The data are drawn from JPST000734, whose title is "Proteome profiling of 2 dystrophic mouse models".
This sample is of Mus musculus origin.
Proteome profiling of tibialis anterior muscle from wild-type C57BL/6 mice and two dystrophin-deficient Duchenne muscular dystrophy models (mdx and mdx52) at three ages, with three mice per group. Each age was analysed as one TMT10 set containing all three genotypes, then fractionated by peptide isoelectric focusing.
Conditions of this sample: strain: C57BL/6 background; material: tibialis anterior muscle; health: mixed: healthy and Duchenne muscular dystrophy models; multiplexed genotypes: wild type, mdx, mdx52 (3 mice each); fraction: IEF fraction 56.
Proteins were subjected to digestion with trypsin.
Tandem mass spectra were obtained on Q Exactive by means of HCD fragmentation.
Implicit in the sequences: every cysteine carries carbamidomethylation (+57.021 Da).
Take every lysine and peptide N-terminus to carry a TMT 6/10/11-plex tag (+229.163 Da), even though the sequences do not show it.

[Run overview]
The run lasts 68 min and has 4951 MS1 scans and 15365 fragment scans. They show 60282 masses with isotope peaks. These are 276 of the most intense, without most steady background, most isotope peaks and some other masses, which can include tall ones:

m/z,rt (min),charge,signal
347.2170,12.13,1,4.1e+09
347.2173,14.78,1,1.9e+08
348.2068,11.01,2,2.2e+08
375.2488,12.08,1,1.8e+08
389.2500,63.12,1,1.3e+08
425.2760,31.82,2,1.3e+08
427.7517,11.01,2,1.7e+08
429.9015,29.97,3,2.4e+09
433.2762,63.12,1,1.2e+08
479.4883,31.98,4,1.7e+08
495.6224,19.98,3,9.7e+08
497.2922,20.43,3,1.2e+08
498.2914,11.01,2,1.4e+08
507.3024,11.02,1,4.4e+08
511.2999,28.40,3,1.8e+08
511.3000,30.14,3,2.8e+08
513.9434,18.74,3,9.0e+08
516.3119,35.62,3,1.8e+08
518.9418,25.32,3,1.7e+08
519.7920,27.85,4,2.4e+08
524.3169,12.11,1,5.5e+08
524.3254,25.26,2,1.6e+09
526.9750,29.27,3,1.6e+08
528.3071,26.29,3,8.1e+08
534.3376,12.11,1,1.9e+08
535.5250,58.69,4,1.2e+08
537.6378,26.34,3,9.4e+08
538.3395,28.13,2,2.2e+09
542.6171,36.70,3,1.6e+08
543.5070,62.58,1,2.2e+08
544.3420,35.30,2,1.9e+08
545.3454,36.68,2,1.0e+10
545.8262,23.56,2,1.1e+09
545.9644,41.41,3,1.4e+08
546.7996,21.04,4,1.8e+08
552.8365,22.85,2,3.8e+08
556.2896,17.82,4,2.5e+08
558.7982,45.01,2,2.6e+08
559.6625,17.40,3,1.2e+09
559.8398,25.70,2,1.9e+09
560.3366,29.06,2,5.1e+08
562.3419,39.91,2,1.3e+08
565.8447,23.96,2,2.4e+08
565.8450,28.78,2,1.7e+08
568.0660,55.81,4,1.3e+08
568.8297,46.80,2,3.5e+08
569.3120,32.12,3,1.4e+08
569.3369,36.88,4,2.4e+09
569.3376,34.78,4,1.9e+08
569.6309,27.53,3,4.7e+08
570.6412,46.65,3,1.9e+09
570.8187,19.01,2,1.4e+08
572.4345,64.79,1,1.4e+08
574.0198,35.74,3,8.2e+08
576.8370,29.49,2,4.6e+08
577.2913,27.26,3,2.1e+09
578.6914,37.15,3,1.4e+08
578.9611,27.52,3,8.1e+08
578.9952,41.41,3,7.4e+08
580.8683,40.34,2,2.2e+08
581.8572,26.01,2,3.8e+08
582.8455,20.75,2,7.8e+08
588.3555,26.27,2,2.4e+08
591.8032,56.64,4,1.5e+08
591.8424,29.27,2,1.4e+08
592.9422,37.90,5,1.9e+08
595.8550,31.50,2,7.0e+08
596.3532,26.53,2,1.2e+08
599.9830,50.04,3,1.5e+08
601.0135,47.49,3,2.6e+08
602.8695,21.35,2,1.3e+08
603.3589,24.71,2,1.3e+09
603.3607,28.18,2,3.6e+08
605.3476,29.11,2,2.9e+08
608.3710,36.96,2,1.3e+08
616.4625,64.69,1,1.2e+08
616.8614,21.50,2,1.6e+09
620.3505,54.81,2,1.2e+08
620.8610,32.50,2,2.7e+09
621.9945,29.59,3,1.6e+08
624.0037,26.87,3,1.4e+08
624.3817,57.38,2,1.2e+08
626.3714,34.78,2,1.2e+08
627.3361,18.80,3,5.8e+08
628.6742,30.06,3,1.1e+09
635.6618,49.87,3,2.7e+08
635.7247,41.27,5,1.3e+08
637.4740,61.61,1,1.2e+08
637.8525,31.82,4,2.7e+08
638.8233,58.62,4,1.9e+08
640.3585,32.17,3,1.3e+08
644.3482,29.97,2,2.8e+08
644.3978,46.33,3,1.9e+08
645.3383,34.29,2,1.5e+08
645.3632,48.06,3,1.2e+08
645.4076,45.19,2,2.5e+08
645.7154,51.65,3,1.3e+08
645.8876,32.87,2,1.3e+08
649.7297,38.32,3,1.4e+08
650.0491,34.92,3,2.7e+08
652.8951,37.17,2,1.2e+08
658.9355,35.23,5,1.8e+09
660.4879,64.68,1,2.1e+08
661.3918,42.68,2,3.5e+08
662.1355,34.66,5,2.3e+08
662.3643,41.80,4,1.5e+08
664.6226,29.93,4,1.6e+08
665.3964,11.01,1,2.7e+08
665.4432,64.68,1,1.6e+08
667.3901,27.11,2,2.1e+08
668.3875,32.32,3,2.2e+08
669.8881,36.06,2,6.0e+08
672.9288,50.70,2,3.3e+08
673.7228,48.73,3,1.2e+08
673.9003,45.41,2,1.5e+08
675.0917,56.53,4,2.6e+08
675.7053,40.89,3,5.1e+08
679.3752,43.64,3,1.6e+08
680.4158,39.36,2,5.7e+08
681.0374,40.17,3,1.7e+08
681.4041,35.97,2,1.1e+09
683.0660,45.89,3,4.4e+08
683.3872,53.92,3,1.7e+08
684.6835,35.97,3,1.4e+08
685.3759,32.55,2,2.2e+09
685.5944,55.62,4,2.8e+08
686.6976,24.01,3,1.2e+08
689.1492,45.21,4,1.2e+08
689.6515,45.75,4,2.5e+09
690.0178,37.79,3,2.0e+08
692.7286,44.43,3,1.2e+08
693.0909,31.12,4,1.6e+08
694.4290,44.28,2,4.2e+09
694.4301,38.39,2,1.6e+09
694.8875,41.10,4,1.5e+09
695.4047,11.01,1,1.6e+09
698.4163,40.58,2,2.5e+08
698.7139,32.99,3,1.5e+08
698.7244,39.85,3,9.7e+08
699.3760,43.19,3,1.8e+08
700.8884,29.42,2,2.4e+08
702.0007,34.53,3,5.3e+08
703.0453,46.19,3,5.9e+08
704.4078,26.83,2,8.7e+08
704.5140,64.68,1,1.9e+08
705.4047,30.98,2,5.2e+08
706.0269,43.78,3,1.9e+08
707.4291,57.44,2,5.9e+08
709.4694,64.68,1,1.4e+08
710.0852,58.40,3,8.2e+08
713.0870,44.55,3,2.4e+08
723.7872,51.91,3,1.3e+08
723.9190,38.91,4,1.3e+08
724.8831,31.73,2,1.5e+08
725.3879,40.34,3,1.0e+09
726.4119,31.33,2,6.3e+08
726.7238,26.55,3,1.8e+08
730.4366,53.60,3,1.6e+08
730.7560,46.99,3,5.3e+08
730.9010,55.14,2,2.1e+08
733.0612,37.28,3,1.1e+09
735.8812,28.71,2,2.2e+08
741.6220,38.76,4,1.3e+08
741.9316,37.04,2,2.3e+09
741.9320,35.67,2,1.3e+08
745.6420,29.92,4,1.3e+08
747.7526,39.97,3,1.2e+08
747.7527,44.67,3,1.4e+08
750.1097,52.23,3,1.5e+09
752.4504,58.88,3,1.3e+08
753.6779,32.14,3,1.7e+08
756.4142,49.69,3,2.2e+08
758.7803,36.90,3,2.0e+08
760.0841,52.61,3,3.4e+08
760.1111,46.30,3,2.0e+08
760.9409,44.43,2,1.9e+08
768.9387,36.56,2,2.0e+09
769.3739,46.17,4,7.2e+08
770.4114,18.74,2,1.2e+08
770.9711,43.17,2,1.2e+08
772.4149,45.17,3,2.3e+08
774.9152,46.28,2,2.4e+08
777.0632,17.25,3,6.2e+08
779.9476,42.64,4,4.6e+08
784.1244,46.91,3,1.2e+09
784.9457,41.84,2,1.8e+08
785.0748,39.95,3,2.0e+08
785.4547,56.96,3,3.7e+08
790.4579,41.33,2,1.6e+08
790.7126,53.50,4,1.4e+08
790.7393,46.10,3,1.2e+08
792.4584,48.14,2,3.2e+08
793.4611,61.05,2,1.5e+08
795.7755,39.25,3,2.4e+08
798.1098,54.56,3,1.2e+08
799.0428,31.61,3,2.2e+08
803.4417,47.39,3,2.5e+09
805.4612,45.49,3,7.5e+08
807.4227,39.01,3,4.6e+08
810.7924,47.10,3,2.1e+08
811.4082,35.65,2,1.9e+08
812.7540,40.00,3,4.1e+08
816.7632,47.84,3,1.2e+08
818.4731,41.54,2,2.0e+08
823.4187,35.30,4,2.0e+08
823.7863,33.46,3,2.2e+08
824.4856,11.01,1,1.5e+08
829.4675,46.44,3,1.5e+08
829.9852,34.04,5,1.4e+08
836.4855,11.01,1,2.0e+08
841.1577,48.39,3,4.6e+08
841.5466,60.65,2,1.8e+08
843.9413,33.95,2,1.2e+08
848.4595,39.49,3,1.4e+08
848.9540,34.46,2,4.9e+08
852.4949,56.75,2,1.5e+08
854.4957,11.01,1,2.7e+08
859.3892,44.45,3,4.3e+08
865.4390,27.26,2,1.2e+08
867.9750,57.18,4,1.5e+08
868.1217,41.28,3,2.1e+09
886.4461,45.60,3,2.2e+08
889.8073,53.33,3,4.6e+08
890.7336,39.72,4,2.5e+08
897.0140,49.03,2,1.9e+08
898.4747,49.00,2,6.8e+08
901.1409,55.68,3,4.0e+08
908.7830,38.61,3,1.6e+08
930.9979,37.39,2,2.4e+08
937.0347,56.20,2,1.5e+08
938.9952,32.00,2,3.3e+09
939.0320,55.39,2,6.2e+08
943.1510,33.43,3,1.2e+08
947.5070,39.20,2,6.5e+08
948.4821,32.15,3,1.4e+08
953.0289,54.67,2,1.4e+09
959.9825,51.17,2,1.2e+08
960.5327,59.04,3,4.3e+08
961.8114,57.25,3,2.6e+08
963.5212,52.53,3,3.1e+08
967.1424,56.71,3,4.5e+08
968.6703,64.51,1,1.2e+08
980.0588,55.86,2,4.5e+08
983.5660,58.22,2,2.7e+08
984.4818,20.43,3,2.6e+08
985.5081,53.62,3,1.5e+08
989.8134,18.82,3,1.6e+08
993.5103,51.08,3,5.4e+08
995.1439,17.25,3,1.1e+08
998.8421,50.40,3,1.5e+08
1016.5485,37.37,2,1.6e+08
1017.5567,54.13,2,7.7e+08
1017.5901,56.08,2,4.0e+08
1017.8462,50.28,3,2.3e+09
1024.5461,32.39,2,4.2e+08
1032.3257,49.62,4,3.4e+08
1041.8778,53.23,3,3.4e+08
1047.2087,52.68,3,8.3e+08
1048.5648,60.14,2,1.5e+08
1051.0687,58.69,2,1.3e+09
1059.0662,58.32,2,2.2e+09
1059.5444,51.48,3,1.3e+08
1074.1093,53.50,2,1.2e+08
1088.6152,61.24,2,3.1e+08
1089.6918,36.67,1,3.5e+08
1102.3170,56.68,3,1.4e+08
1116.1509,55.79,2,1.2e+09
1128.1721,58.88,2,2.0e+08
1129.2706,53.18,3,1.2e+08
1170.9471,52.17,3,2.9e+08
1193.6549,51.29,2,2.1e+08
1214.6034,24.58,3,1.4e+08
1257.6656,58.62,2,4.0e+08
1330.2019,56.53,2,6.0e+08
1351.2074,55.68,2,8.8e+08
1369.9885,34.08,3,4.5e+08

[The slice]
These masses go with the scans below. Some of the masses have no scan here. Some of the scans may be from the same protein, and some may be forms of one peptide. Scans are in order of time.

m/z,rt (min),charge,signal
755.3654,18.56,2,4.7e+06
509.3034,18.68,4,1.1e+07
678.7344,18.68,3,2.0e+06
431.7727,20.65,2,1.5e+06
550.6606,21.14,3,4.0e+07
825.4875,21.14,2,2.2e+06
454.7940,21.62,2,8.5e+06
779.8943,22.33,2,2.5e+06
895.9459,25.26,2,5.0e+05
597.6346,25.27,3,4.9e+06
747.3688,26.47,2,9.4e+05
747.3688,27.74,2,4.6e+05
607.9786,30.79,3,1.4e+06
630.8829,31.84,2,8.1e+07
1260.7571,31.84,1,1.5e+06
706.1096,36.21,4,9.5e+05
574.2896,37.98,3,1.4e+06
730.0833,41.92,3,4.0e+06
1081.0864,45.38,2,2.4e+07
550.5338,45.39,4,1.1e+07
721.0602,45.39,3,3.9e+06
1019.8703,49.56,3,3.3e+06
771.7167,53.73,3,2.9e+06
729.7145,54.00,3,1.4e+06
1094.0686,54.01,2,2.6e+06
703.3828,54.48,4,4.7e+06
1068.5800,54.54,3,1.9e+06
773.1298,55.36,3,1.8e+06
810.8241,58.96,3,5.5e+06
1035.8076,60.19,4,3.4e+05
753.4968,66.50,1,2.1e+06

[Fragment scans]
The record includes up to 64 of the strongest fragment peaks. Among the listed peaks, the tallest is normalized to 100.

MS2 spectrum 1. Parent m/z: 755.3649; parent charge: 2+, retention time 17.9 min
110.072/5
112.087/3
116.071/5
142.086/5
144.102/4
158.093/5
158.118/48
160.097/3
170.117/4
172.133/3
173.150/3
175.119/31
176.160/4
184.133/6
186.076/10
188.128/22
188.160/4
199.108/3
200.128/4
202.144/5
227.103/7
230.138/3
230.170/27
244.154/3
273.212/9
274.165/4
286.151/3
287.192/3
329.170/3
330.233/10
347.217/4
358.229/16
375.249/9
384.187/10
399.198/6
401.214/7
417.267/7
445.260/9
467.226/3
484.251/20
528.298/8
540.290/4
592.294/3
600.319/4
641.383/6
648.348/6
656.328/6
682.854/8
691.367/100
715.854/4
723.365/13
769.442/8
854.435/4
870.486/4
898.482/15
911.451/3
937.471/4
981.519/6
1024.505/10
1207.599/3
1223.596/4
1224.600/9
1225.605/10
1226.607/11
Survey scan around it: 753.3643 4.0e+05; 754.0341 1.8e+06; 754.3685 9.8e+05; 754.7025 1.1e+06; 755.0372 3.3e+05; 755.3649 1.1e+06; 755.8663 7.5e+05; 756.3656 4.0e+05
Sequence: QSM[Oxidation]LQEM[Oxidation]PER
Confidence in the match: almost certain, 99%
Could also be: none
From: Ubiquinol-cytochrome-c reductase complex assembly factor 3 (Uqcc3, Q8K2T4)
Peak annotations:
ion	m/z
Imm-R-NH3	112.087
y1-NH3	158.093
y1	175.119
whole tag	230.170
y2-H2O	286.151
a1	330.233
b1	358.229
y3-NH3	384.187
y3	401.214
a2	417.267
b2	445.260
y4-CH4SO	484.251
b3-CH4SO	528.298
b3	592.294
b4-CH4SO	641.383
prec-CH4SO(2+)	723.365
b5-CH4SO	769.442
y7-CH4SO	854.435
b6-CH4SO	898.482

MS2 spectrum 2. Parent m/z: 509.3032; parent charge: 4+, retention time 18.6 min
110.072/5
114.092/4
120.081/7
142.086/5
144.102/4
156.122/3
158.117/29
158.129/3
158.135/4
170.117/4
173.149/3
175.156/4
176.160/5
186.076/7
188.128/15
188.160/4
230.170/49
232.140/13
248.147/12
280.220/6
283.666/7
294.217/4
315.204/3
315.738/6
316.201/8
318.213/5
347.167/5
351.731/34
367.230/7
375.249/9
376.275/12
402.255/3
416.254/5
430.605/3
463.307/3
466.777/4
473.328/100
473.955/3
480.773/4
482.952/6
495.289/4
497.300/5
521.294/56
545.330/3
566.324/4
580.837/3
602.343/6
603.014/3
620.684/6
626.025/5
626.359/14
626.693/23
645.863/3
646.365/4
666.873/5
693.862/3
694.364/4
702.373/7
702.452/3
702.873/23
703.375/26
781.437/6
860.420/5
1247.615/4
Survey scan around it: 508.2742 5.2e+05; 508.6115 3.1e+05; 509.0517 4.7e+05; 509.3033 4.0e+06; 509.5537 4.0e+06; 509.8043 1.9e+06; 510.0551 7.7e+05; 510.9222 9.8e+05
Sequence: KDEEKEDPK
Confidence in the match: almost certain, 99%
Could also be: none
From: Nucleosome assembly protein 1-like 1 (Nap1l1, P28656)
Peak annotations:
ion	m/z
whole tag	230.170
b1(2+)	294.217
b2(2+)	351.731
y1	376.275
b3(2+)	416.254
y2	473.328
b4(2+)	480.773
b6(3+)	482.952
b7(3+)	521.294
y7(2+)	666.873
b2	702.452
b7(2+)	781.437

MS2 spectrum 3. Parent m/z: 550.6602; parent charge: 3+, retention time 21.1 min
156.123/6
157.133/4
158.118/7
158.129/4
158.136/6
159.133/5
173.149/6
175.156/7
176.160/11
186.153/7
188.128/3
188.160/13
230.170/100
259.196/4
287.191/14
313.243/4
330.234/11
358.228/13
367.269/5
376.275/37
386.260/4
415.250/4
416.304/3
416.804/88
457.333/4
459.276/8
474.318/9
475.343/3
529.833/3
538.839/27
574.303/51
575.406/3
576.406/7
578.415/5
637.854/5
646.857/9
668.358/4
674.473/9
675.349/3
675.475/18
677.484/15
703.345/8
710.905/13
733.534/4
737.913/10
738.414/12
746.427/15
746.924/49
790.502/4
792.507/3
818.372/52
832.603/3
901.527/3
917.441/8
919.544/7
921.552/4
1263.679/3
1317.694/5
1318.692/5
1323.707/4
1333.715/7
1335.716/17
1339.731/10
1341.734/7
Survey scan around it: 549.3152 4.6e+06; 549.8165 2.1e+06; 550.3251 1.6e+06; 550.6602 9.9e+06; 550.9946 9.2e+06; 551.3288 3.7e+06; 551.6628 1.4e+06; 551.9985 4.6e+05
Sequence: GATDEDVKK
Confidence in the match: almost certain, 99%
Could also be: none
From: DnaJ homolog subfamily B member 4 (Dnajb4, Q9D832)
Peak annotations:
ion	m/z
whole tag	230.170
a1	259.196
b1	287.191
a2	330.234
b2	358.228
y2(2+)	367.269
y1	376.275
y3(2+)	416.804
internal-VK	457.333
b3	459.276
y4(2+)	474.318
y5-H2O(2+)	529.833
y5(2+)	538.839
b4	574.303
b8(2+)	637.854
a5	675.349
b5	703.345
y2	733.534
b6	818.372
y3	832.603
b7	917.441

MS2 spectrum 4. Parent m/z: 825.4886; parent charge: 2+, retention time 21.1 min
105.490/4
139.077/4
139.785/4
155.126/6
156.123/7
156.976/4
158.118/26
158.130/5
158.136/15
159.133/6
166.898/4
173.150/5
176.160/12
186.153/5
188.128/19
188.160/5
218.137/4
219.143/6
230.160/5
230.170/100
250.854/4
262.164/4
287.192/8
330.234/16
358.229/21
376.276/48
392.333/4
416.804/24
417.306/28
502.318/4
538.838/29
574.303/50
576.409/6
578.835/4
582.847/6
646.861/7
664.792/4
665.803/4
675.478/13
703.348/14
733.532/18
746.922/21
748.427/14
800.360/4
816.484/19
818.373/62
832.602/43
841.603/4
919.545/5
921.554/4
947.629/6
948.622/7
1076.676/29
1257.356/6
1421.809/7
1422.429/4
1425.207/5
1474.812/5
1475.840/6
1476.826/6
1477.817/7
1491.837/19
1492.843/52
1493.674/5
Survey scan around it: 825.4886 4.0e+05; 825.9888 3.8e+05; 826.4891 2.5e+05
The same neutral mass as scan 3, in a different charge state and at about the same time. Shared peaks include scan 3's b2, b4, b5, b6, y1, y2, y3 and y5(2+).
Sequence: GATDEDVKK
Confidence in the match: almost certain, 99%
Could also be: none
From: DnaJ homolog subfamily B member 4 (Dnajb4, Q9D832)
Peak annotations:
ion	m/z
whole tag	230.170
b1	287.192
a2	330.234
b2	358.229
y1	376.276
y5(2+)	538.838
b4	574.303
b5	703.348
y2	733.532
b6-H2O	800.360
prec-H2O(2+)	816.484
b6	818.373
y3	832.602
y4	947.629
y5	1076.676

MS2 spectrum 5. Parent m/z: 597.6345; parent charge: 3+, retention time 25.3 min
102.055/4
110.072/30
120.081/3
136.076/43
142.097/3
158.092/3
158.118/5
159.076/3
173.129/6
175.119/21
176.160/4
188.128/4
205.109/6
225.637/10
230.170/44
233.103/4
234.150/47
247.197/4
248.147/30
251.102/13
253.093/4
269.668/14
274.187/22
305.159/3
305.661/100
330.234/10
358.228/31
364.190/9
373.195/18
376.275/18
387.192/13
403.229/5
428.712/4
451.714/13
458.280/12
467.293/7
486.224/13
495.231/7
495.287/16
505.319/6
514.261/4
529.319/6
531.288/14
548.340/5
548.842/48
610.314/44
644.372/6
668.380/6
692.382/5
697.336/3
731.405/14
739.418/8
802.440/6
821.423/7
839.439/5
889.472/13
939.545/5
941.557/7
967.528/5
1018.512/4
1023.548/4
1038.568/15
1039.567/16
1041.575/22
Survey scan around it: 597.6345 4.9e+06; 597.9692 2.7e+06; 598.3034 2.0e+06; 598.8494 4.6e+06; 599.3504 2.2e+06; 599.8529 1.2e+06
Sequence: QHDYESASLQEVR
Confidence in the match: almost certain, 99%
Could also be: none
From: Alpha-actinin-3 (Actn3, O88990)
Peak annotations:
ion	m/z
Imm-E	102.055
Imm-H	110.072
Imm-Y	136.076
y1-NH3	158.092
internal-SA	159.076
y1	175.119
whole tag	230.170
b2(2+)	248.147
internal-HD	253.093
y2	274.187
b3(2+)	305.661
a1	330.234
b1	358.228
b4(2+)	387.192
y3	403.229
b5(2+)	451.714
a2	467.293
b6-H2O(2+)	486.224
b6(2+)	495.231
b2	495.287
y4-NH3	514.261
y4	531.288
b3	610.314
y5	644.372
y6	731.405
y7	802.440
y8	889.472
y9	1018.512

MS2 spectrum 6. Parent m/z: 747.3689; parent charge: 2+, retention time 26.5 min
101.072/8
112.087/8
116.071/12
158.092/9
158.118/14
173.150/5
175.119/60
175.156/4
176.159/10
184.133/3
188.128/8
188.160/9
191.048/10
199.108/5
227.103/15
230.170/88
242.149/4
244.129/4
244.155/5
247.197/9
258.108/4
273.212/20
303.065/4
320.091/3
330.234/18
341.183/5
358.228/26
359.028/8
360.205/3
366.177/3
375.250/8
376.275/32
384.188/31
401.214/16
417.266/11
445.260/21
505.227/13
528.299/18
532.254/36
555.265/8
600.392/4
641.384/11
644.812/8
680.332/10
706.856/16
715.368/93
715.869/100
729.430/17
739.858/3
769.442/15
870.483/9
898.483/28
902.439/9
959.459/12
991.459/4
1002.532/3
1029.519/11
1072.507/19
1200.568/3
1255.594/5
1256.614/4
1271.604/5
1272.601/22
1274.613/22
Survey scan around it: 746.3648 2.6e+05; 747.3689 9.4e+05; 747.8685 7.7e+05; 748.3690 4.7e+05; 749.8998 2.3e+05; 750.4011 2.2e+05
Relative to scan 1, the neutral mass is about 15.99 Da lighter. Shared peaks include that scan's b1, b2, y1 and y3.
Sequence: QSM[Oxidation]LQEMPER
Confidence in the match: almost certain, 99%
Could also be: none
From: Ubiquinol-cytochrome-c reductase complex assembly factor 3 (Uqcc3, Q8K2T4)
Peak annotations:
ion	m/z
Imm-Q	101.072
Imm-R-NH3	112.087
y1-NH3	158.092
y1	175.119
whole tag	230.170
a1	330.234
b1	358.228
y3-NH3	384.188
y3	401.214
a2	417.266
b2	445.260
b3-CH4SO	528.299
y4	532.254
b4-CH4SO	641.384
prec-CH4SO(2+)	715.368
prec-CH4SO(2+) isotope	715.869
b5-CH4SO	769.442
b6-CH4SO	898.483
y7	902.439
b7-CH4SO	1029.519
y9-CH4SO	1072.507

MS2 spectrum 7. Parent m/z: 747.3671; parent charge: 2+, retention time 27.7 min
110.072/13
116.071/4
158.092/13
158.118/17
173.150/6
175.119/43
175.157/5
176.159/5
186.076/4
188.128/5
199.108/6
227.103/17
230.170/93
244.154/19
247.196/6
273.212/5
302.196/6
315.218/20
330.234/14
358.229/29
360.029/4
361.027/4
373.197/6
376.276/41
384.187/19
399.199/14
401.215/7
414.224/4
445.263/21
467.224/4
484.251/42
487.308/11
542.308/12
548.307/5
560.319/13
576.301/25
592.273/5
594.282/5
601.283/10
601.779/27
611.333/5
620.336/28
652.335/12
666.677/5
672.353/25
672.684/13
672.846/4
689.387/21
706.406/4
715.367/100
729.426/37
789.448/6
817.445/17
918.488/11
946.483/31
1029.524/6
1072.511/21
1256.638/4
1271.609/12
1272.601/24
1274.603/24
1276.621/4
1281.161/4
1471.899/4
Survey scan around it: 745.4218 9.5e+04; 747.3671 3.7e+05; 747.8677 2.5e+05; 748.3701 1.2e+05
Same precursor as scan 6. A modification may sit on another residue here, which would move the fragments between the two sites. Shared peaks include that scan's b1, b2, y1 and y3.
Sequence: QSMLQEM[Oxidation]PER
Confidence in the match: almost certain, 99%
Could also be: none
From: Ubiquinol-cytochrome-c reductase complex assembly factor 3 (Uqcc3, Q8K2T4)
Peak annotations:
ion	m/z
y1-NH3	158.092
y1	175.119
whole tag	230.170
a1	330.234
b1	358.229
y3-NH3	384.187
y3	401.215
b2	445.263
y4-CH4SO	484.251
a3	548.307
b3	576.301
b4-NH3	672.353
b4	689.387
prec-CH4SO(2+)	715.367
a5	789.448
b5	817.445
a6	918.488
b6	946.483
b7-CH4SO	1029.524
y9-CH4SO	1072.511

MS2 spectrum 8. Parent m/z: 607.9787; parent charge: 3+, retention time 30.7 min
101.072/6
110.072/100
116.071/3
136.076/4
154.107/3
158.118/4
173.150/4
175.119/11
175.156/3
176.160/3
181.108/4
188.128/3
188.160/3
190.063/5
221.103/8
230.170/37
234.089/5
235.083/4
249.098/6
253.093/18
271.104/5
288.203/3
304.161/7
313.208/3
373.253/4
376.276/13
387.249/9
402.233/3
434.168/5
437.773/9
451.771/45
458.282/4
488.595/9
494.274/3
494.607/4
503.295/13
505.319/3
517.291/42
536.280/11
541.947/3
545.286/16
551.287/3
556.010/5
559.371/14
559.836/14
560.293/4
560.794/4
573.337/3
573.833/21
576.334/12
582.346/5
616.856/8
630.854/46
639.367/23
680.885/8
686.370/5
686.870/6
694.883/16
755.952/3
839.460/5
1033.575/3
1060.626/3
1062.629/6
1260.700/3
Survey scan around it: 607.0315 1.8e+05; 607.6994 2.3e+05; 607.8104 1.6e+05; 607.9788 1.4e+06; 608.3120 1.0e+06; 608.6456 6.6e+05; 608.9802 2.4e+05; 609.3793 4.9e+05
Sequence: GKEEMLNQHDY
Confidence in the match: highly likely, 95%
Could also be: none
From: Alpha-actinin-3 (Actn3, O88990)
Peak annotations:
ion	m/z
Imm-Q	101.072
Imm-H	110.072
Imm-Y	136.076
whole tag	230.170
internal-HD	253.093
b3(2+)	387.249
y3	434.168
b4(2+)	451.771
b5(2+)	517.291
b6(2+)	573.833
b7(2+)	630.854
b8-NH3(2+)	686.370
b8-NH3(2+) isotope	686.870
b8(2+)	694.883
b5	1033.575
b7	1260.700

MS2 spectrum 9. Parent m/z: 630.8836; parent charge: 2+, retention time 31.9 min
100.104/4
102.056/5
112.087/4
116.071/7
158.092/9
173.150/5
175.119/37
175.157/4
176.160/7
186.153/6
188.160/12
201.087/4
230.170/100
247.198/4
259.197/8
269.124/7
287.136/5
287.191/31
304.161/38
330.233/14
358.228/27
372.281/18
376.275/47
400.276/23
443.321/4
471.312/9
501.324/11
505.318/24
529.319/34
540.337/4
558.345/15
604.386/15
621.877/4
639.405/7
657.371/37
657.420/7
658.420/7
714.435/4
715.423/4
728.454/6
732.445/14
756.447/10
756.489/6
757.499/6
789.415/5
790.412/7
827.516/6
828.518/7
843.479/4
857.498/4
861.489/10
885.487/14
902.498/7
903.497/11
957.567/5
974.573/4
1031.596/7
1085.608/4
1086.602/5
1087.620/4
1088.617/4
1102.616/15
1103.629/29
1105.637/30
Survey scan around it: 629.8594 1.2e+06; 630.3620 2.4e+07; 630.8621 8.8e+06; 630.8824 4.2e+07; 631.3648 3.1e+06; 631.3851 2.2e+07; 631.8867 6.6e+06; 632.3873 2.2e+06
Sequence: GLEQVEK
Confidence in the match: almost certain, 99%
Could also be: none
From: Alpha-actinin-3 (Actn3, O88990)
Peak annotations:
ion	m/z
Imm-E	102.056
whole tag	230.170
a1	259.197
b1	287.191
a2	372.281
y1	376.275
b2	400.276
a3	501.324
y2	505.318
b3	529.319
y3	604.386
prec-H2O(2+)	621.877
b4	657.371
y4-H2O	714.435
y4-NH3	715.423
a5	728.454
y4	732.445
b5	756.447
y5-H2O	843.479
a6	857.498
y5	861.489
b6	885.487
y6	974.573

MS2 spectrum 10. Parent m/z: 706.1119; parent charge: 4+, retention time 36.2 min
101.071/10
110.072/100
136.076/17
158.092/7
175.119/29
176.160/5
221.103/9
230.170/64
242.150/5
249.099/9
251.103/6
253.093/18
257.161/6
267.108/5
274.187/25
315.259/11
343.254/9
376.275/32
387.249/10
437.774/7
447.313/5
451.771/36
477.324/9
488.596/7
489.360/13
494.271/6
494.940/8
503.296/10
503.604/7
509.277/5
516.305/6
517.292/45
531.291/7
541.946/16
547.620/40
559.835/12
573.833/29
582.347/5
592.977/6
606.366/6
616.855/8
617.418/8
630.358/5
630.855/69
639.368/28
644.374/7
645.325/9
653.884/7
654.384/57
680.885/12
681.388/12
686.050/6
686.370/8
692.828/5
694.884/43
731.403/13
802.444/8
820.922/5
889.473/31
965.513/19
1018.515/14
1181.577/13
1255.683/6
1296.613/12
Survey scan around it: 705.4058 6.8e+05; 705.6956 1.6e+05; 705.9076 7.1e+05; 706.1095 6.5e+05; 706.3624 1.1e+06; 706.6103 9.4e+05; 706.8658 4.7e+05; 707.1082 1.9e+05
Against scan 8, this peptide measures about 999.50 Da heavier. Recurring here: that scan's b3(2+), b4(2+), b5(2+), b6(2+), b7(2+) and b8(2+).
Sequence: GKEEMLNQHDYESASLQEVR
Confidence in the match: almost certain, 99%
Could also be: none
From: Alpha-actinin-3 (Actn3, O88990)
Peak annotations:
ion	m/z
Imm-Q	101.071
Imm-H	110.072
Imm-Y	136.076
y1-NH3	158.092
y1	175.119
whole tag	230.170
internal-LQ	242.150
internal-HD	253.093
y2-NH3	257.161
y2	274.187
b3(2+)	387.249
b4(2+)	451.771
b9(3+)	509.277
b5(2+)	517.292
y4	531.291
b10(3+)	547.620
b6(2+)	573.833
b7(2+)	630.855
y5	644.374
b8-NH3(2+)	686.370
b8(2+)	694.884
y6	731.403
y7	802.444
b10(2+)	820.922
y8	889.473
y9	1018.515
y10	1181.577
y11	1296.613

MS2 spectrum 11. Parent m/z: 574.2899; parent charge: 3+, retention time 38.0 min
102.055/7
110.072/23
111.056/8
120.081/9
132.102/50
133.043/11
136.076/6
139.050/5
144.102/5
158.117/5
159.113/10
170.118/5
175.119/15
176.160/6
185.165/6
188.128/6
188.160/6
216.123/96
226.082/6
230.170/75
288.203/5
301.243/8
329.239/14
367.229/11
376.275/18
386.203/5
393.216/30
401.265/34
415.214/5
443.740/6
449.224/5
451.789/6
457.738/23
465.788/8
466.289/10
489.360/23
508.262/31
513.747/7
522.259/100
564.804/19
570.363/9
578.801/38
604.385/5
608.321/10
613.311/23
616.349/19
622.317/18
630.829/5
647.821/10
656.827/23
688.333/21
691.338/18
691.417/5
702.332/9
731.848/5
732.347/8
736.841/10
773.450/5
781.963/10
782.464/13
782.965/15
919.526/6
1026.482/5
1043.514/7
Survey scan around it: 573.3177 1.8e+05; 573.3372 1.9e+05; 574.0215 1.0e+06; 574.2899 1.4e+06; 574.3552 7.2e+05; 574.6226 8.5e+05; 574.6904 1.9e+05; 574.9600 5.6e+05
Sequence: HFRDEELSCSVL
Confidence in the match: almost certain, 99%
Could also be: none
From: Serine (or cysteine) peptidase inhibitor, clade A, member 3K (Serpina3k, A0A0R4J0I1) (or a close relative)
Peak annotations:
ion	m/z
Imm-E	102.055
Imm-H	110.072
Imm-F	120.081
y1	132.102
Imm-C(cam)	133.043
whole tag	230.170
b1	367.229
b4(2+)	393.216
b5-NH3(2+)	449.224
b5(2+)	457.738
b6-NH3(2+)	513.747
b6(2+)	522.259
b7(2+)	578.801
b8-H2O(2+)	613.311
b8(2+)	622.317
b9(2+)	702.332
b10-H2O(2+)	736.841
b6-NH3	1026.482
b6	1043.514

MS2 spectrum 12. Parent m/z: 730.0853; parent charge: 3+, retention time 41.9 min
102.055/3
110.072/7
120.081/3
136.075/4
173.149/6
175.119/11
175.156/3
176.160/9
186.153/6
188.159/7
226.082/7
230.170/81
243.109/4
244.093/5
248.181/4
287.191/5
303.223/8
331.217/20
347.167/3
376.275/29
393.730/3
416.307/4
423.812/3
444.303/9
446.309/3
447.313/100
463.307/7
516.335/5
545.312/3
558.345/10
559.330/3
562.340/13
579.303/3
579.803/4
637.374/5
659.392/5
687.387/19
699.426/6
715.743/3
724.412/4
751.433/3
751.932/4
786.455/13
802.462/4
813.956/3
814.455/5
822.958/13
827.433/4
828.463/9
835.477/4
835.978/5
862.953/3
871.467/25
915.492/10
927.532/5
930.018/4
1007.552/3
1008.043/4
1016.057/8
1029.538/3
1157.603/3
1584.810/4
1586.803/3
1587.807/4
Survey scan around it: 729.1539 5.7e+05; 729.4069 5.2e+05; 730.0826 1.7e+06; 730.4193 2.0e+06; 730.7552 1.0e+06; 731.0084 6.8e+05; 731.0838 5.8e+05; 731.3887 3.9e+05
Sequence: TINEVENQVLTRDAK
Confidence in the match: almost certain, 99%
Could also be: none
From: Alpha-actinin-3 (Actn3, O88990)
Peak annotations:
ion	m/z
Imm-E	102.055
internal-NE-H2O	226.082
whole tag	230.170
internal-NQ	243.109
internal-NE	244.093
a1	303.223
b1	331.217
y1	376.275
a2	416.307
b2	444.303
y2	447.313
y3-NH3	545.312
b3	558.345
y3	562.340
y9(2+)	637.374
a4	659.392
b4	687.387
prec-NH3(3+)	724.412
y11(2+)	751.433
y11(2+) isotope	751.932
b5	786.455
y5-NH3	802.462
b12(2+)	813.956
b12(2+) isotope	814.455
b13-NH3(2+)	862.953
b13(2+)	871.467
b6	915.492
b7	1029.538
b8	1157.603

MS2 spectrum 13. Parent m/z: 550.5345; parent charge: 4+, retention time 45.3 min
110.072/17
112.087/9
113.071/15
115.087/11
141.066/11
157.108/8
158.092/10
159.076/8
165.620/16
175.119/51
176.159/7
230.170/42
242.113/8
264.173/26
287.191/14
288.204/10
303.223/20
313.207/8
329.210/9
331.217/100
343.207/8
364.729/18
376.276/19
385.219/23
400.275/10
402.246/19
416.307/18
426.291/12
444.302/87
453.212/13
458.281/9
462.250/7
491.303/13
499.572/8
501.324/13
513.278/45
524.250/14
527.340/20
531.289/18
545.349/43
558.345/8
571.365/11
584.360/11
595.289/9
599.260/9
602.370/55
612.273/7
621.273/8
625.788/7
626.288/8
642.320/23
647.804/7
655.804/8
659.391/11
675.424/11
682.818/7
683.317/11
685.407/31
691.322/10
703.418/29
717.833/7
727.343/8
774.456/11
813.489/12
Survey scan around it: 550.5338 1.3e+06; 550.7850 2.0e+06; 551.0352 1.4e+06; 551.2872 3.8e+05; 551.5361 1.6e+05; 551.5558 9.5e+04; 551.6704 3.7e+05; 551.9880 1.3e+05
Sequence: TLTGTAALTVQSQEENLR with a calcium ion in place of two protons (+37.947 Da) (unlocalised)
Confidence in the match: highly likely, 90%
Could also be: none
From: Leukotriene A-4 hydrolase (Lta4h, P24527)
Peak annotations:
ion	m/z
Imm-R-NH3	112.087
internal-TG-H2O	141.066
y1-H2O	157.108
y1-NH3	158.092
internal-TG	159.076
y1	175.119
whole tag	230.170
y2	288.204
a1	303.223
b1	331.217
y3-NH3	385.219
y3	402.246
a2	416.307
b2-H2O	426.291
b2	444.302
y4-H2O	513.278
b3-H2O	527.340
y4	531.289
b3	545.349
b4-H2O	584.360
b4	602.370
y10-H2O(2+)	612.273
y10(2+)	621.273
a5	675.424
b5-H2O	685.407
b5	703.418
b6	774.456

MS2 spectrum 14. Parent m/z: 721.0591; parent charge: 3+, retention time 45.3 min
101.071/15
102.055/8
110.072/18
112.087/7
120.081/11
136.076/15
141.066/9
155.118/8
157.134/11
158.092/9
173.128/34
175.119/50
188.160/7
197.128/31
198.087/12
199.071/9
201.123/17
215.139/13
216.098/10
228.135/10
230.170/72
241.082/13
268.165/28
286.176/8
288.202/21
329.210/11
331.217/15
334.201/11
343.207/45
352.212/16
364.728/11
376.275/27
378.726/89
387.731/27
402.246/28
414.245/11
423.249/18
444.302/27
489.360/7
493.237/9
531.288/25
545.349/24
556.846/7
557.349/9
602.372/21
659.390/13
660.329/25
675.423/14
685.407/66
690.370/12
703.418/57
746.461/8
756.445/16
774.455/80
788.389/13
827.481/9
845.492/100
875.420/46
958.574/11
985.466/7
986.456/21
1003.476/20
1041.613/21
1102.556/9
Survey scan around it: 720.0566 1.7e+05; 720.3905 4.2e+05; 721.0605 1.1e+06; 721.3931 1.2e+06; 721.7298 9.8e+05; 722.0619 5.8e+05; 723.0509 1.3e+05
Against scan 13, the neutral mass is about 37.95 Da lighter. The peaks in common include scan 13's b3, b4, b5, b6, y1, y2, y3 and y4.
Sequence: TLTGTAALTVQSQEENLR
Confidence in the match: almost certain, 99%
Could also be: none
From: Leukotriene A-4 hydrolase (Lta4h, P24527)
Peak annotations:
ion	m/z
Imm-Q	101.071
Imm-E	102.055
Imm-R-NH3	112.087
y1-NH3	158.092
internal-TV-CO	173.128
y1	175.119
internal-LT-H2O	197.128
internal-QS-H2O	198.087
internal-TV	201.123
internal-LT	215.139
internal-QS	216.098
internal-VQ	228.135
whole tag	230.170
internal-ALT-H2O	268.165
internal-ALT	286.176
y2	288.202
b1	331.217
y3	402.246
b2	444.302
y8-H2O(2+)	493.237
y4	531.288
b3	545.349
b4	602.372
y5	660.329
a5	675.423
b5-H2O	685.407
b5	703.418
a6	746.461
b6-H2O	756.445
b6	774.455
y6	788.389
b7-H2O	827.481
b7	845.492
y7	875.420
b8	958.574
y8-H2O	985.466
y8-NH3	986.456
y8	1003.476
b9-H2O	1041.613
y9	1102.556

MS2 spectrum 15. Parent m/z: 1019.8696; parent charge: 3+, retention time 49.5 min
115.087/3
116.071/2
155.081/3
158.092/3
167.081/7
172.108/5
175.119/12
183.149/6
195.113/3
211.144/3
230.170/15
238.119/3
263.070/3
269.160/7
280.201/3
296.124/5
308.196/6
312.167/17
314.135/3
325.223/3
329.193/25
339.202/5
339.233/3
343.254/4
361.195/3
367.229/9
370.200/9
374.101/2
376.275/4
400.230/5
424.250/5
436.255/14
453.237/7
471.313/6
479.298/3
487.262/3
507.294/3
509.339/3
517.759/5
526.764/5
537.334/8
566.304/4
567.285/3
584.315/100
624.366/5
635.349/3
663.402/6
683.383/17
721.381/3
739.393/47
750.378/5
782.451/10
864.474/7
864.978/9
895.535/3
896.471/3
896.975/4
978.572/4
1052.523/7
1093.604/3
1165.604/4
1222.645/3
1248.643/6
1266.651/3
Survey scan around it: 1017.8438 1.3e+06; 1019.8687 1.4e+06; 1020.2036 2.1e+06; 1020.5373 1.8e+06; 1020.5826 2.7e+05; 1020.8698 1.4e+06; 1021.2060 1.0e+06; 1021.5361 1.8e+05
Sequence: HGLSDPSEITPPIQAQDM[Oxidation]IVVPSAPGR
Confidence in the match: almost certain, 99%
Could also be: none
From: Myomesin 2 (Myom2, Q14BI5)
Peak annotations:
ion	m/z
internal-PG	155.081
y1-NH3	158.092
y1	175.119
internal-PI-CO	183.149
internal-PP	195.113
internal-PI	211.144
whole tag	230.170
internal-DM[Oxidation]	263.070
internal-PSE-H2O	296.124
internal-PPI	308.196
y3-NH3	312.167
internal-PSE	314.135
y3	329.193
internal-PIQ	339.202
a1	339.233
b5-H2O(2+)	361.195
b1	367.229
b5(2+)	370.200
y4	400.230
b2	424.250
internal-PPIQ	436.255
b7-H2O(2+)	453.237
y5	487.262
internal-PPIQA	507.294
a3	509.339
b8-H2O(2+)	517.759
b8(2+)	526.764
b3	537.334
y6-H2O	566.304
y6-NH3	567.285
y6	584.315
b4	624.366
internal-PPIQAQ	635.349
y7	683.383
b5-H2O	721.381
b5	739.393
y8	782.451
y17-CH4SO(2+)	864.474
y17-CH4SO(2+) isotope	864.978
y9	895.535
y17(2+)	896.471
y17(2+) isotope	896.975
y10-CH4SO	978.572
b8	1052.523
y11-CH4SO	1093.604
b9	1165.604
b10-H2O	1248.643
b10	1266.651

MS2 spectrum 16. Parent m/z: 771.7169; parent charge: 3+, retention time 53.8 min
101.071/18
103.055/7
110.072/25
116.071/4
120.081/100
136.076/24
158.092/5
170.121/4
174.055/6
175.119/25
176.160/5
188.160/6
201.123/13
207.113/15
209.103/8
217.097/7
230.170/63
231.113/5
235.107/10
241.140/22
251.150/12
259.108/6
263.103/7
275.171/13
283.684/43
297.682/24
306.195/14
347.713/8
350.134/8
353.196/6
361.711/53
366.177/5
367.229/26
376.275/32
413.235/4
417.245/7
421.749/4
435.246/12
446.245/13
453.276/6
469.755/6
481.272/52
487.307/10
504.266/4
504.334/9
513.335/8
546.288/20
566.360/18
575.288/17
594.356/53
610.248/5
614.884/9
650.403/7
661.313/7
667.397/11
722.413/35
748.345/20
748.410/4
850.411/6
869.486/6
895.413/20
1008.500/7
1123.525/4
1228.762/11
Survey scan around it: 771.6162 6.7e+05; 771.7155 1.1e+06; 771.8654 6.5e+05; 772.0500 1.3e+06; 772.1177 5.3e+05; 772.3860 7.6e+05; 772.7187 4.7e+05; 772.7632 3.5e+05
Sequence: HNIQFSSFDIFSDEE[Methyl]VR
Confidence in the match: more likely than not, 80%
Could also be: HNIQFSSFDIFSDE[Methyl]EVR - less likely, 5%
The peaks do not settle the modification site.
From: Glutaredoxin-3 (Glrx3, Q9CQM9)
Peak annotations (top candidate):
ion	m/z
Imm-Q	101.071
Imm-H	110.072
Imm-F	120.081
y1-NH3	158.092
y1	175.119
internal-FS-CO	207.113
internal-FS-H2O	217.097
whole tag	230.170
internal-FS	235.107
b2(2+)	241.140
internal-FD	263.103
b3(2+)	297.682
internal-SFD	350.134
b4-NH3(2+)	353.196
b4(2+)	361.711
b1	367.229
y3	417.245
b5(2+)	435.246
a2	453.276
b6-H2O(2+)	469.755
b2	481.272
y4	546.288
a3	566.360
b3	594.356
y5	661.313
b4	722.413
y6	748.345
b5	869.486
y7	895.413
y8	1008.500
y9	1123.525

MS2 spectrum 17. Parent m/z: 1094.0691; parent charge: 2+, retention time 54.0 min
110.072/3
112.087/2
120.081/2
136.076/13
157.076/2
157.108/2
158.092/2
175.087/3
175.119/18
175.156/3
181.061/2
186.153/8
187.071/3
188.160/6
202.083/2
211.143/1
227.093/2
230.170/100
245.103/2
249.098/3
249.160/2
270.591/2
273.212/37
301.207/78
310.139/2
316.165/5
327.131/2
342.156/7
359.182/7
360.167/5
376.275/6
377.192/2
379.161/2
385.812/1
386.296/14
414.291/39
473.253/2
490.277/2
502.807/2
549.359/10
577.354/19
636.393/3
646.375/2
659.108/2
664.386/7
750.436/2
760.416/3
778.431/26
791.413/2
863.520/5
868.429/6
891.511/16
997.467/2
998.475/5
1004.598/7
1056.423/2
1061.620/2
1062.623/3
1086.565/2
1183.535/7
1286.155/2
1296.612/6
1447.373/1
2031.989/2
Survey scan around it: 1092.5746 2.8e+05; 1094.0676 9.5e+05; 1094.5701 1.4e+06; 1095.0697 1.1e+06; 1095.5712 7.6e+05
Sequence: ALYSNILGEENTYLW[Oxidation]R
Confidence in the match: highly likely, 90%
Could also be: none
From: Solute carrier family 25 member 3 (Slc25a3, Q8VEM8)
Peak annotations:
ion	m/z
Imm-R-NH3	112.087
Imm-Y	136.076
y1-H2O	157.108
y1-NH3	158.092
y1	175.119
internal-GE	187.071
internal-SN	202.083
whole tag	230.170
a1	273.212
b1	301.207
internal-LW[Oxidation]	316.165
y2-H2O	359.182
y2-NH3	360.167
y2	377.192
internal-NTY	379.161
a2	386.296
b2	414.291
y3-NH3	473.253
y3	490.277
a3	549.359
b3	577.354
a4	636.393
b4-H2O	646.375
b4	664.386
a5	750.436
b5-H2O	760.416
b5	778.431
a6	863.520
y6	868.429
b6	891.511
y7	997.467
b7	1004.598
b8	1061.620
b8 isotope	1062.623
y9	1183.535
y10	1296.612

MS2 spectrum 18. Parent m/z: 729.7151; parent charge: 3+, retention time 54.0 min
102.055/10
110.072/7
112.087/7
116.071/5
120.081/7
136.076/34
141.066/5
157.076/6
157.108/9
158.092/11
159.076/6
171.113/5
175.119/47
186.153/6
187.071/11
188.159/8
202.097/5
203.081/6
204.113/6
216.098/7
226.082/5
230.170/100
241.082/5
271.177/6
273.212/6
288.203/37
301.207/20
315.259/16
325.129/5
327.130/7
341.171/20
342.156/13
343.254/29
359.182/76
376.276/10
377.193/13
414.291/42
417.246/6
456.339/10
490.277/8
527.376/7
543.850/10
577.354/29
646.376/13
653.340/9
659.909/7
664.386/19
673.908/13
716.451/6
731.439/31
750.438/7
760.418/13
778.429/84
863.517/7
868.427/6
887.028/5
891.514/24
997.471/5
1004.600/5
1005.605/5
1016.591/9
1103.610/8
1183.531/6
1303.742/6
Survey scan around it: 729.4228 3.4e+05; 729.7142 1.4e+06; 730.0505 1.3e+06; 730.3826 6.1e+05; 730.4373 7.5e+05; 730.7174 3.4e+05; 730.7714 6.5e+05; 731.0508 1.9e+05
The same neutral mass as scan 17, in a different charge state and at about the same time. The peaks in common include scan 17's b6, b7, y1, y2, y3, y6, y7 and y9.
Sequence: ALYSNILGEENTYLW[Oxidation]R
Confidence in the match: highly likely, 90%
Could also be: none
From: Solute carrier family 25 member 3 (Slc25a3, Q8VEM8)
Peak annotations:
ion	m/z
Imm-E	102.055
Imm-R-NH3	112.087
Imm-Y	136.076
y1-H2O	157.108
y1-NH3	158.092
internal-GE-CO	159.076
internal-LG	171.113
y1	175.119
internal-GE	187.071
internal-NT	216.098
whole tag	230.170
a1	273.212
b1	301.207
y2-H2O	359.182
y2	377.193
b2	414.291
y3	490.277
b3	577.354
b4-H2O	646.376
y4	653.340
b4	664.386
a5	750.438
b5-H2O	760.418
b5	778.429
a6	863.517
y6	868.427
b6	891.514
y7	997.471
b7	1004.600
b7 isotope	1005.605
y9	1183.531

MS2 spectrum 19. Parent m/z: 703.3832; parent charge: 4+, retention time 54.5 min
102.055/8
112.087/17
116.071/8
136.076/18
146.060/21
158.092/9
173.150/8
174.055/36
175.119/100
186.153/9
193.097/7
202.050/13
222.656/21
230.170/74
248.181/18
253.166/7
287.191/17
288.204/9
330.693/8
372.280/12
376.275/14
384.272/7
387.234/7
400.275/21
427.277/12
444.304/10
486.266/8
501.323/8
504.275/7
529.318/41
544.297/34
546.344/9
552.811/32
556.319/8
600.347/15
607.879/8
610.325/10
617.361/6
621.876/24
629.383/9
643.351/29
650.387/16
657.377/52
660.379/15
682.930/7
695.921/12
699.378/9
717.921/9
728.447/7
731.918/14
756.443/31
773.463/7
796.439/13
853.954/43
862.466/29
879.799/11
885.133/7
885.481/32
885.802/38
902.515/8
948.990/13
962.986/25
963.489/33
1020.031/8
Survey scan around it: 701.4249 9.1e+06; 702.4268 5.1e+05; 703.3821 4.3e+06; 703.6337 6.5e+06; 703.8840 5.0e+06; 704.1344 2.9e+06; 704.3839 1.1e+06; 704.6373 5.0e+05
Compared with scan 9, the neutral mass is about 1549.75 Da heavier. Recurring here: that scan's b1, b2, b3, b4, b5 and b6.
Sequence: GLEQVEKGYEDW[Dioxidation]LLSEIRR
Confidence in the match: highly likely, 90%
Could also be: none
From: Alpha-actinin-3 (Actn3, O88990)
Peak annotations:
ion	m/z
Imm-E	102.055
Imm-R-NH3	112.087
Imm-Y	136.076
y1-NH3	158.092
y1	175.119
y3(2+)	222.656
whole tag	230.170
b1	287.191
y5(2+)	330.693
a2	372.280
y6(2+)	387.234
b2	400.275
y3-NH3	427.277
y3	444.304
internal-SEIR	486.266
a3	501.323
b3	529.318
y8-NH3(2+)	544.297
y8(2+)	552.811
y4-NH3	556.319
y9(2+)	610.325
b7(2+)	621.876
a4	629.383
y5-NH3	643.351
b8(2+)	650.387
b4	657.377
y5	660.379
a5	728.447
b9(2+)	731.918
b5	756.443
y6	773.463
b10(2+)	796.439
b11(2+)	853.954
b6	885.481
b12(2+)	962.986
b12(2+) isotope	963.489

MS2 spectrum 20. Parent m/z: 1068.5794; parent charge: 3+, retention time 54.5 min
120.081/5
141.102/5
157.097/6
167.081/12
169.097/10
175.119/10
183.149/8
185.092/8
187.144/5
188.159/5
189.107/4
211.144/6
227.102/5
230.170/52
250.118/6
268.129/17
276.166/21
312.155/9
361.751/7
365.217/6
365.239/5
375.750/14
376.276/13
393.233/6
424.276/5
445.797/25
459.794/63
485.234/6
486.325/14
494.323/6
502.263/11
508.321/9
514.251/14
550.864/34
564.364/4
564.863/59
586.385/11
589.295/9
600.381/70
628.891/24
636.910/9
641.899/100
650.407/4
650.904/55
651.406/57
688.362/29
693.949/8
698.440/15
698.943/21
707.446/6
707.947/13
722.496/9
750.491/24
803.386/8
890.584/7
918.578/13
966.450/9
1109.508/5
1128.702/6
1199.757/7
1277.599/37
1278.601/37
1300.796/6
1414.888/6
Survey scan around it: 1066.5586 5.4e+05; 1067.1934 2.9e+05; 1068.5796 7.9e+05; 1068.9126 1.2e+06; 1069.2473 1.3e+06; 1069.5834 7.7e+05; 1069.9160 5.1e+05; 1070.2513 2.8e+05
Sequence: YKPAPLATLPSTLDPAE[Methyl]YDVSPETR
Confidence in the match: highly likely, 90%
Could also be: none
From: NADH dehydrogenase [ubiquinone] 1 beta subcomplex subunit 4 (Ndufb4, Q9CQC7)
Peak annotations:
ion	m/z
internal-PA-CO	141.102
internal-PS-CO	157.097
internal-PS-H2O	167.081
internal-PA	169.097
y1	175.119
internal-PL-CO	183.149
internal-PS	185.092
internal-PL	211.144
internal-PE	227.102
whole tag	230.170
y2	276.166
internal-PAE[Methyl]	312.155
a1	365.239
b2(2+)	375.750
b1	393.233
b3(2+)	424.276
b4(2+)	459.794
y4-NH3	485.234
y4	502.263
b5(2+)	508.321
internal-PSTLD	514.251
b6(2+)	564.863
y5	589.295
b7(2+)	600.381
b8-H2O(2+)	641.899
b8(2+)	650.904
b8(2+) isotope	651.406
y6	688.362
b9-H2O(2+)	698.440
b9-H2O(2+) isotope	698.943
b9(2+)	707.446
a2	722.496
b2	750.491
y7	803.386
a4	890.584
b4	918.578
y8	966.450
y9	1109.508
b7	1199.757
y11	1277.599
y11 isotope	1278.601
b8	1300.796

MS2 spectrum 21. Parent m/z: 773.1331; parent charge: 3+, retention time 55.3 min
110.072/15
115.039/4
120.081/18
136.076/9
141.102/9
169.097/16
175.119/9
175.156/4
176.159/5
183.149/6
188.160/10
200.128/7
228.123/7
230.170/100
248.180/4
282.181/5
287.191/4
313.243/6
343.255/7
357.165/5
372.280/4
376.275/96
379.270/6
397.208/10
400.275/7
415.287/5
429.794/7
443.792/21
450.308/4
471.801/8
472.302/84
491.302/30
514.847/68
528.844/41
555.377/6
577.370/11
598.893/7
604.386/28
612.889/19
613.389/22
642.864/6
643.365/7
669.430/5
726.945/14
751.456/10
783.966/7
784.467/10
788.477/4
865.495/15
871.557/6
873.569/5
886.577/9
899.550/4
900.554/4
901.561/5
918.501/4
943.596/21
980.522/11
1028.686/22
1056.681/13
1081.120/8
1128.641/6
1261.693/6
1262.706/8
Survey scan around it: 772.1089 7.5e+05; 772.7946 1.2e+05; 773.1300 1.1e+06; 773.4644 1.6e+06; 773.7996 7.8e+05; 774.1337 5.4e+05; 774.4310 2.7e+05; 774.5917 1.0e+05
Sequence: GLKEGIPALDNFLDK
Confidence in the match: almost certain, 99%
Could also be: none
From: Elongation factor 2 (Eef2, P58252)
Peak annotations:
ion	m/z
Imm-F	120.081
internal-PA-CO	141.102
internal-PA	169.097
whole tag	230.170
internal-IPA	282.181
b1	287.191
a2	372.280
y1	376.275
b3(2+)	379.270
internal-EGIP	397.208
b2	400.275
b4(2+)	443.792
b5(2+)	472.302
y2	491.302
b6(2+)	528.844
b7(2+)	577.370
y3	604.386
b8(2+)	612.889
b8(2+) isotope	613.389
b9(2+)	669.430
b10(2+)	726.945
y4	751.456
b11(2+)	783.966
b11(2+) isotope	784.467
y5	865.495
b4	886.577
b5	943.596
y6	980.522
a6	1028.686
b6	1056.681
y9	1261.693
y9 isotope	1262.706

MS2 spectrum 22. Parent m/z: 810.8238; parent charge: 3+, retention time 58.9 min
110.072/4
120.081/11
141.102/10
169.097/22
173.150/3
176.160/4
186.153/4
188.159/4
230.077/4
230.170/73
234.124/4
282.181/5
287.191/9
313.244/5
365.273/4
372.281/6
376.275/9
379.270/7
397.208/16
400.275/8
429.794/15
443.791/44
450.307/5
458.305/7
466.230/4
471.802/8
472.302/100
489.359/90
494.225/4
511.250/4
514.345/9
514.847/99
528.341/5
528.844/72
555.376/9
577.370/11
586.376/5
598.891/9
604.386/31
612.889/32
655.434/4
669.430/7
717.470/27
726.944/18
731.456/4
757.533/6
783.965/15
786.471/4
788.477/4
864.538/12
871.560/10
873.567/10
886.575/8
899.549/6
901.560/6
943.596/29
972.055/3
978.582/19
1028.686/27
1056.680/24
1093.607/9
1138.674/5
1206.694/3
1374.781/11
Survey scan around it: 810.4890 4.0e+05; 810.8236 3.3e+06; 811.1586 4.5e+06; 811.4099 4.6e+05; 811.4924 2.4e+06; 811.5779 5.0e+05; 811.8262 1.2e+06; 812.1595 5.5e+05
Compared with scan 21, the neutral mass is about 113.07 Da heavier. The peaks in common include that scan's b5(2+), b6, b6(2+), b7(2+), b8(2+), b9(2+), b10(2+) and b11(2+). Shifted by that mass: scan 21's y1 to 489.359 (y2 here), y2 to 604.386 (y3 here), y3 to 717.470 (y4 here), y4 to 864.538 (y5 here), y5 to 978.582 (y6 here).
Sequence: GLKEGIPALDNFLDKL
Confidence in the match: almost certain, 99%
Could also be: none
From: Elongation factor 2 (Eef2, P58252)
Peak annotations:
ion	m/z
Imm-F	120.081
internal-PA-CO	141.102
internal-PA	169.097
internal-DN	230.077
whole tag	230.170
internal-IPA	282.181
b1	287.191
a2	372.281
b3(2+)	379.270
internal-EGIP	397.208
b2	400.275
b4(2+)	443.791
b5(2+)	472.302
y2	489.359
internal-PALDN	511.250
b6(2+)	528.844
b7(2+)	577.370
y3-H2O	586.376
y3	604.386
b8(2+)	612.889
b9(2+)	669.430
y4	717.470
b10(2+)	726.944
b3	757.533
b11(2+)	783.965
y5	864.538
b4	886.575
b5	943.596
y6	978.582
a6	1028.686
b6	1056.680
y7	1093.607
y8	1206.694
y10	1374.781

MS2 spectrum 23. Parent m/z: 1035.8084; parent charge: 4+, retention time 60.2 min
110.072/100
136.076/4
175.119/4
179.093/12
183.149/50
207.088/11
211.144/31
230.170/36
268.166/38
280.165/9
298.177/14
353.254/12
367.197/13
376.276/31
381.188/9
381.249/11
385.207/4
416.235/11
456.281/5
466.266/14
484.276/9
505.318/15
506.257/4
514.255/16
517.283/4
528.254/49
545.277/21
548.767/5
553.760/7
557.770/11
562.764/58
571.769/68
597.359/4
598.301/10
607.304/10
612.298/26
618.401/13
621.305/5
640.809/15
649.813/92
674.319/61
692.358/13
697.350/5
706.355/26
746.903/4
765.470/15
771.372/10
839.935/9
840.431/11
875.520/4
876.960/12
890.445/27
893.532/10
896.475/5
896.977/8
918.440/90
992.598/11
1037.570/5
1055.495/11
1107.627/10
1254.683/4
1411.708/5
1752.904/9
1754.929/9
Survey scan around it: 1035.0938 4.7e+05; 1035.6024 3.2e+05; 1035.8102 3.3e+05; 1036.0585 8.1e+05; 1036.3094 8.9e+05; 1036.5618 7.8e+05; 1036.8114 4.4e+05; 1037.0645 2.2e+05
Sequence: GEEEPFHSVGLPIGLPLSSVIPYTHFDVQFLEK
Confidence in the match: almost certain, 99%
Could also be: none
From: Myomesin 2 (Myom2, Q14BI5)
Peak annotations:
ion	m/z
Imm-H	110.072
Imm-Y	136.076
internal-LP-CO	183.149
internal-LP	211.144
whole tag	230.170
internal-GLP	268.166
internal-PLS-H2O	280.165
internal-PLS	298.177
y1	376.276
internal-HSVG	381.188
internal-GLPI	381.249
internal-PLSS	385.207
b2	416.235
internal-PLSSV	484.276
y2	505.318
a3	517.283
b7(2+)	528.254
b3	545.277
b8-H2O(2+)	562.764
b8(2+)	571.769
internal-PLSSVI	597.359
b9-H2O(2+)	612.298
y3	618.401
b9(2+)	621.305
b10-H2O(2+)	640.809
b10(2+)	649.813
b4	674.319
b11-H2O(2+)	697.350
b11(2+)	706.355
y10(2+)	746.903
y4	765.470
b5	771.372
b14(2+)	839.935
b14(2+) isotope	840.431
y5-H2O	875.520
y12(2+)	876.960
a6	890.445
y5	893.532
b15(2+)	896.475
b15(2+) isotope	896.977
b6	918.440
y6	992.598
b7	1055.495
y7	1107.627
y8	1254.683
b11	1411.708
y12	1752.904

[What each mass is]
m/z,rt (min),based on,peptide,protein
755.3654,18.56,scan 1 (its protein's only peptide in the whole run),QSM[Oxidation]LQEM[Oxidation]PER,Uqcc3 (rests on one peptide)
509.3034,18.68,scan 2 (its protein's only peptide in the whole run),KDEEKEDPK,Nap1l1 (rests on one peptide)
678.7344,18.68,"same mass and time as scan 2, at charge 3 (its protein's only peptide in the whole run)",KDEEKEDPK,Nap1l1 (rests on one peptide)
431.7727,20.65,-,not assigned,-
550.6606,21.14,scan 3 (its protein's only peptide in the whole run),GATDEDVKK,Dnajb4 (rests on one peptide)
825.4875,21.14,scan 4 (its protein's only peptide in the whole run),GATDEDVKK,Dnajb4 (rests on one peptide)
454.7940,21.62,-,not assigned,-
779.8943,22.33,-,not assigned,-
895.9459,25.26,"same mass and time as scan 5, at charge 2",QHDYESASLQEVR,Actn3
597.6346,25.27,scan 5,QHDYESASLQEVR,Actn3
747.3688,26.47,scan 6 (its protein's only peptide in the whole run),QSM[Oxidation]LQEMPER,Uqcc3 (rests on one peptide)
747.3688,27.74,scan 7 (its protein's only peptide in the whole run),QSMLQEM[Oxidation]PER,Uqcc3 (rests on one peptide)
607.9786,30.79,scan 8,GKEEMLNQHDY,Actn3
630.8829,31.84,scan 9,GLEQVEK,Actn3
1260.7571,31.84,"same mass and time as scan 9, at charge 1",GLEQVEK,Actn3
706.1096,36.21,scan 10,GKEEMLNQHDYESASLQEVR,Actn3
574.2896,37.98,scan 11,HFRDEELSCSVL,Serpina3k (or a close relative)
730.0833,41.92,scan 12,TINEVENQVLTRDAK,Actn3
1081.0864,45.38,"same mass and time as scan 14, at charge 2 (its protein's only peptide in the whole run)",TLTGTAALTVQSQEENLR,Lta4h (rests on one peptide)
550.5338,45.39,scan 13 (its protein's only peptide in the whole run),"TLTGTAALTVQSQEENLR and a calcium ion in place of two protons (+37.947 Da), position not fixed by the fragments",Lta4h (rests on one peptide)
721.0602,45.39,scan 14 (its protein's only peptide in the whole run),TLTGTAALTVQSQEENLR,Lta4h (rests on one peptide)
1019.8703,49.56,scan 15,HGLSDPSEITPPIQAQDM[Oxidation]IVVPSAPGR,Myom2
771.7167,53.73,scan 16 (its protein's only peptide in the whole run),HNIQFSSFDIFSDEE[Methyl]VR (site uncertain),Glrx3 (rests on one peptide)
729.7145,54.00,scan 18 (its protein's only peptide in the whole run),ALYSNILGEENTYLW[Oxidation]R,Slc25a3 (rests on one peptide)
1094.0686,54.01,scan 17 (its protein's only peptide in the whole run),ALYSNILGEENTYLW[Oxidation]R,Slc25a3 (rests on one peptide)
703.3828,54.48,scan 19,GLEQVEKGYEDW[Dioxidation]LLSEIRR,Actn3
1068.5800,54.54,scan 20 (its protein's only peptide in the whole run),YKPAPLATLPSTLDPAE[Methyl]YDVSPETR,Ndufb4 (rests on one peptide)
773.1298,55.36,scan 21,GLKEGIPALDNFLDK,Eef2
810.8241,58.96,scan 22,GLKEGIPALDNFLDKL,Eef2
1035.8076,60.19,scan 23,GEEEPFHSVGLPIGLPLSSVIPYTHFDVQFLEK,Myom2
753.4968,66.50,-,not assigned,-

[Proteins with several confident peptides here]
- Scans 5, 8, 9, 10, 12 and 19: 6 peptides of Alpha-actinin-3 (Actn3, O88990). These scans cover residues 383-401, 425-444 and 740-754 of its 900 residues.
- Scans 15 and 23: 2 peptides of Myomesin 2 (Myom2, Q14BI5). These scans cover residues 251-283 and 591-617 of its 1463 residues.
- Scans 21 and 22: 2 peptides of Elongation factor 2 (Eef2, P58252). These scans cover residues 843-858 of its 858 residues.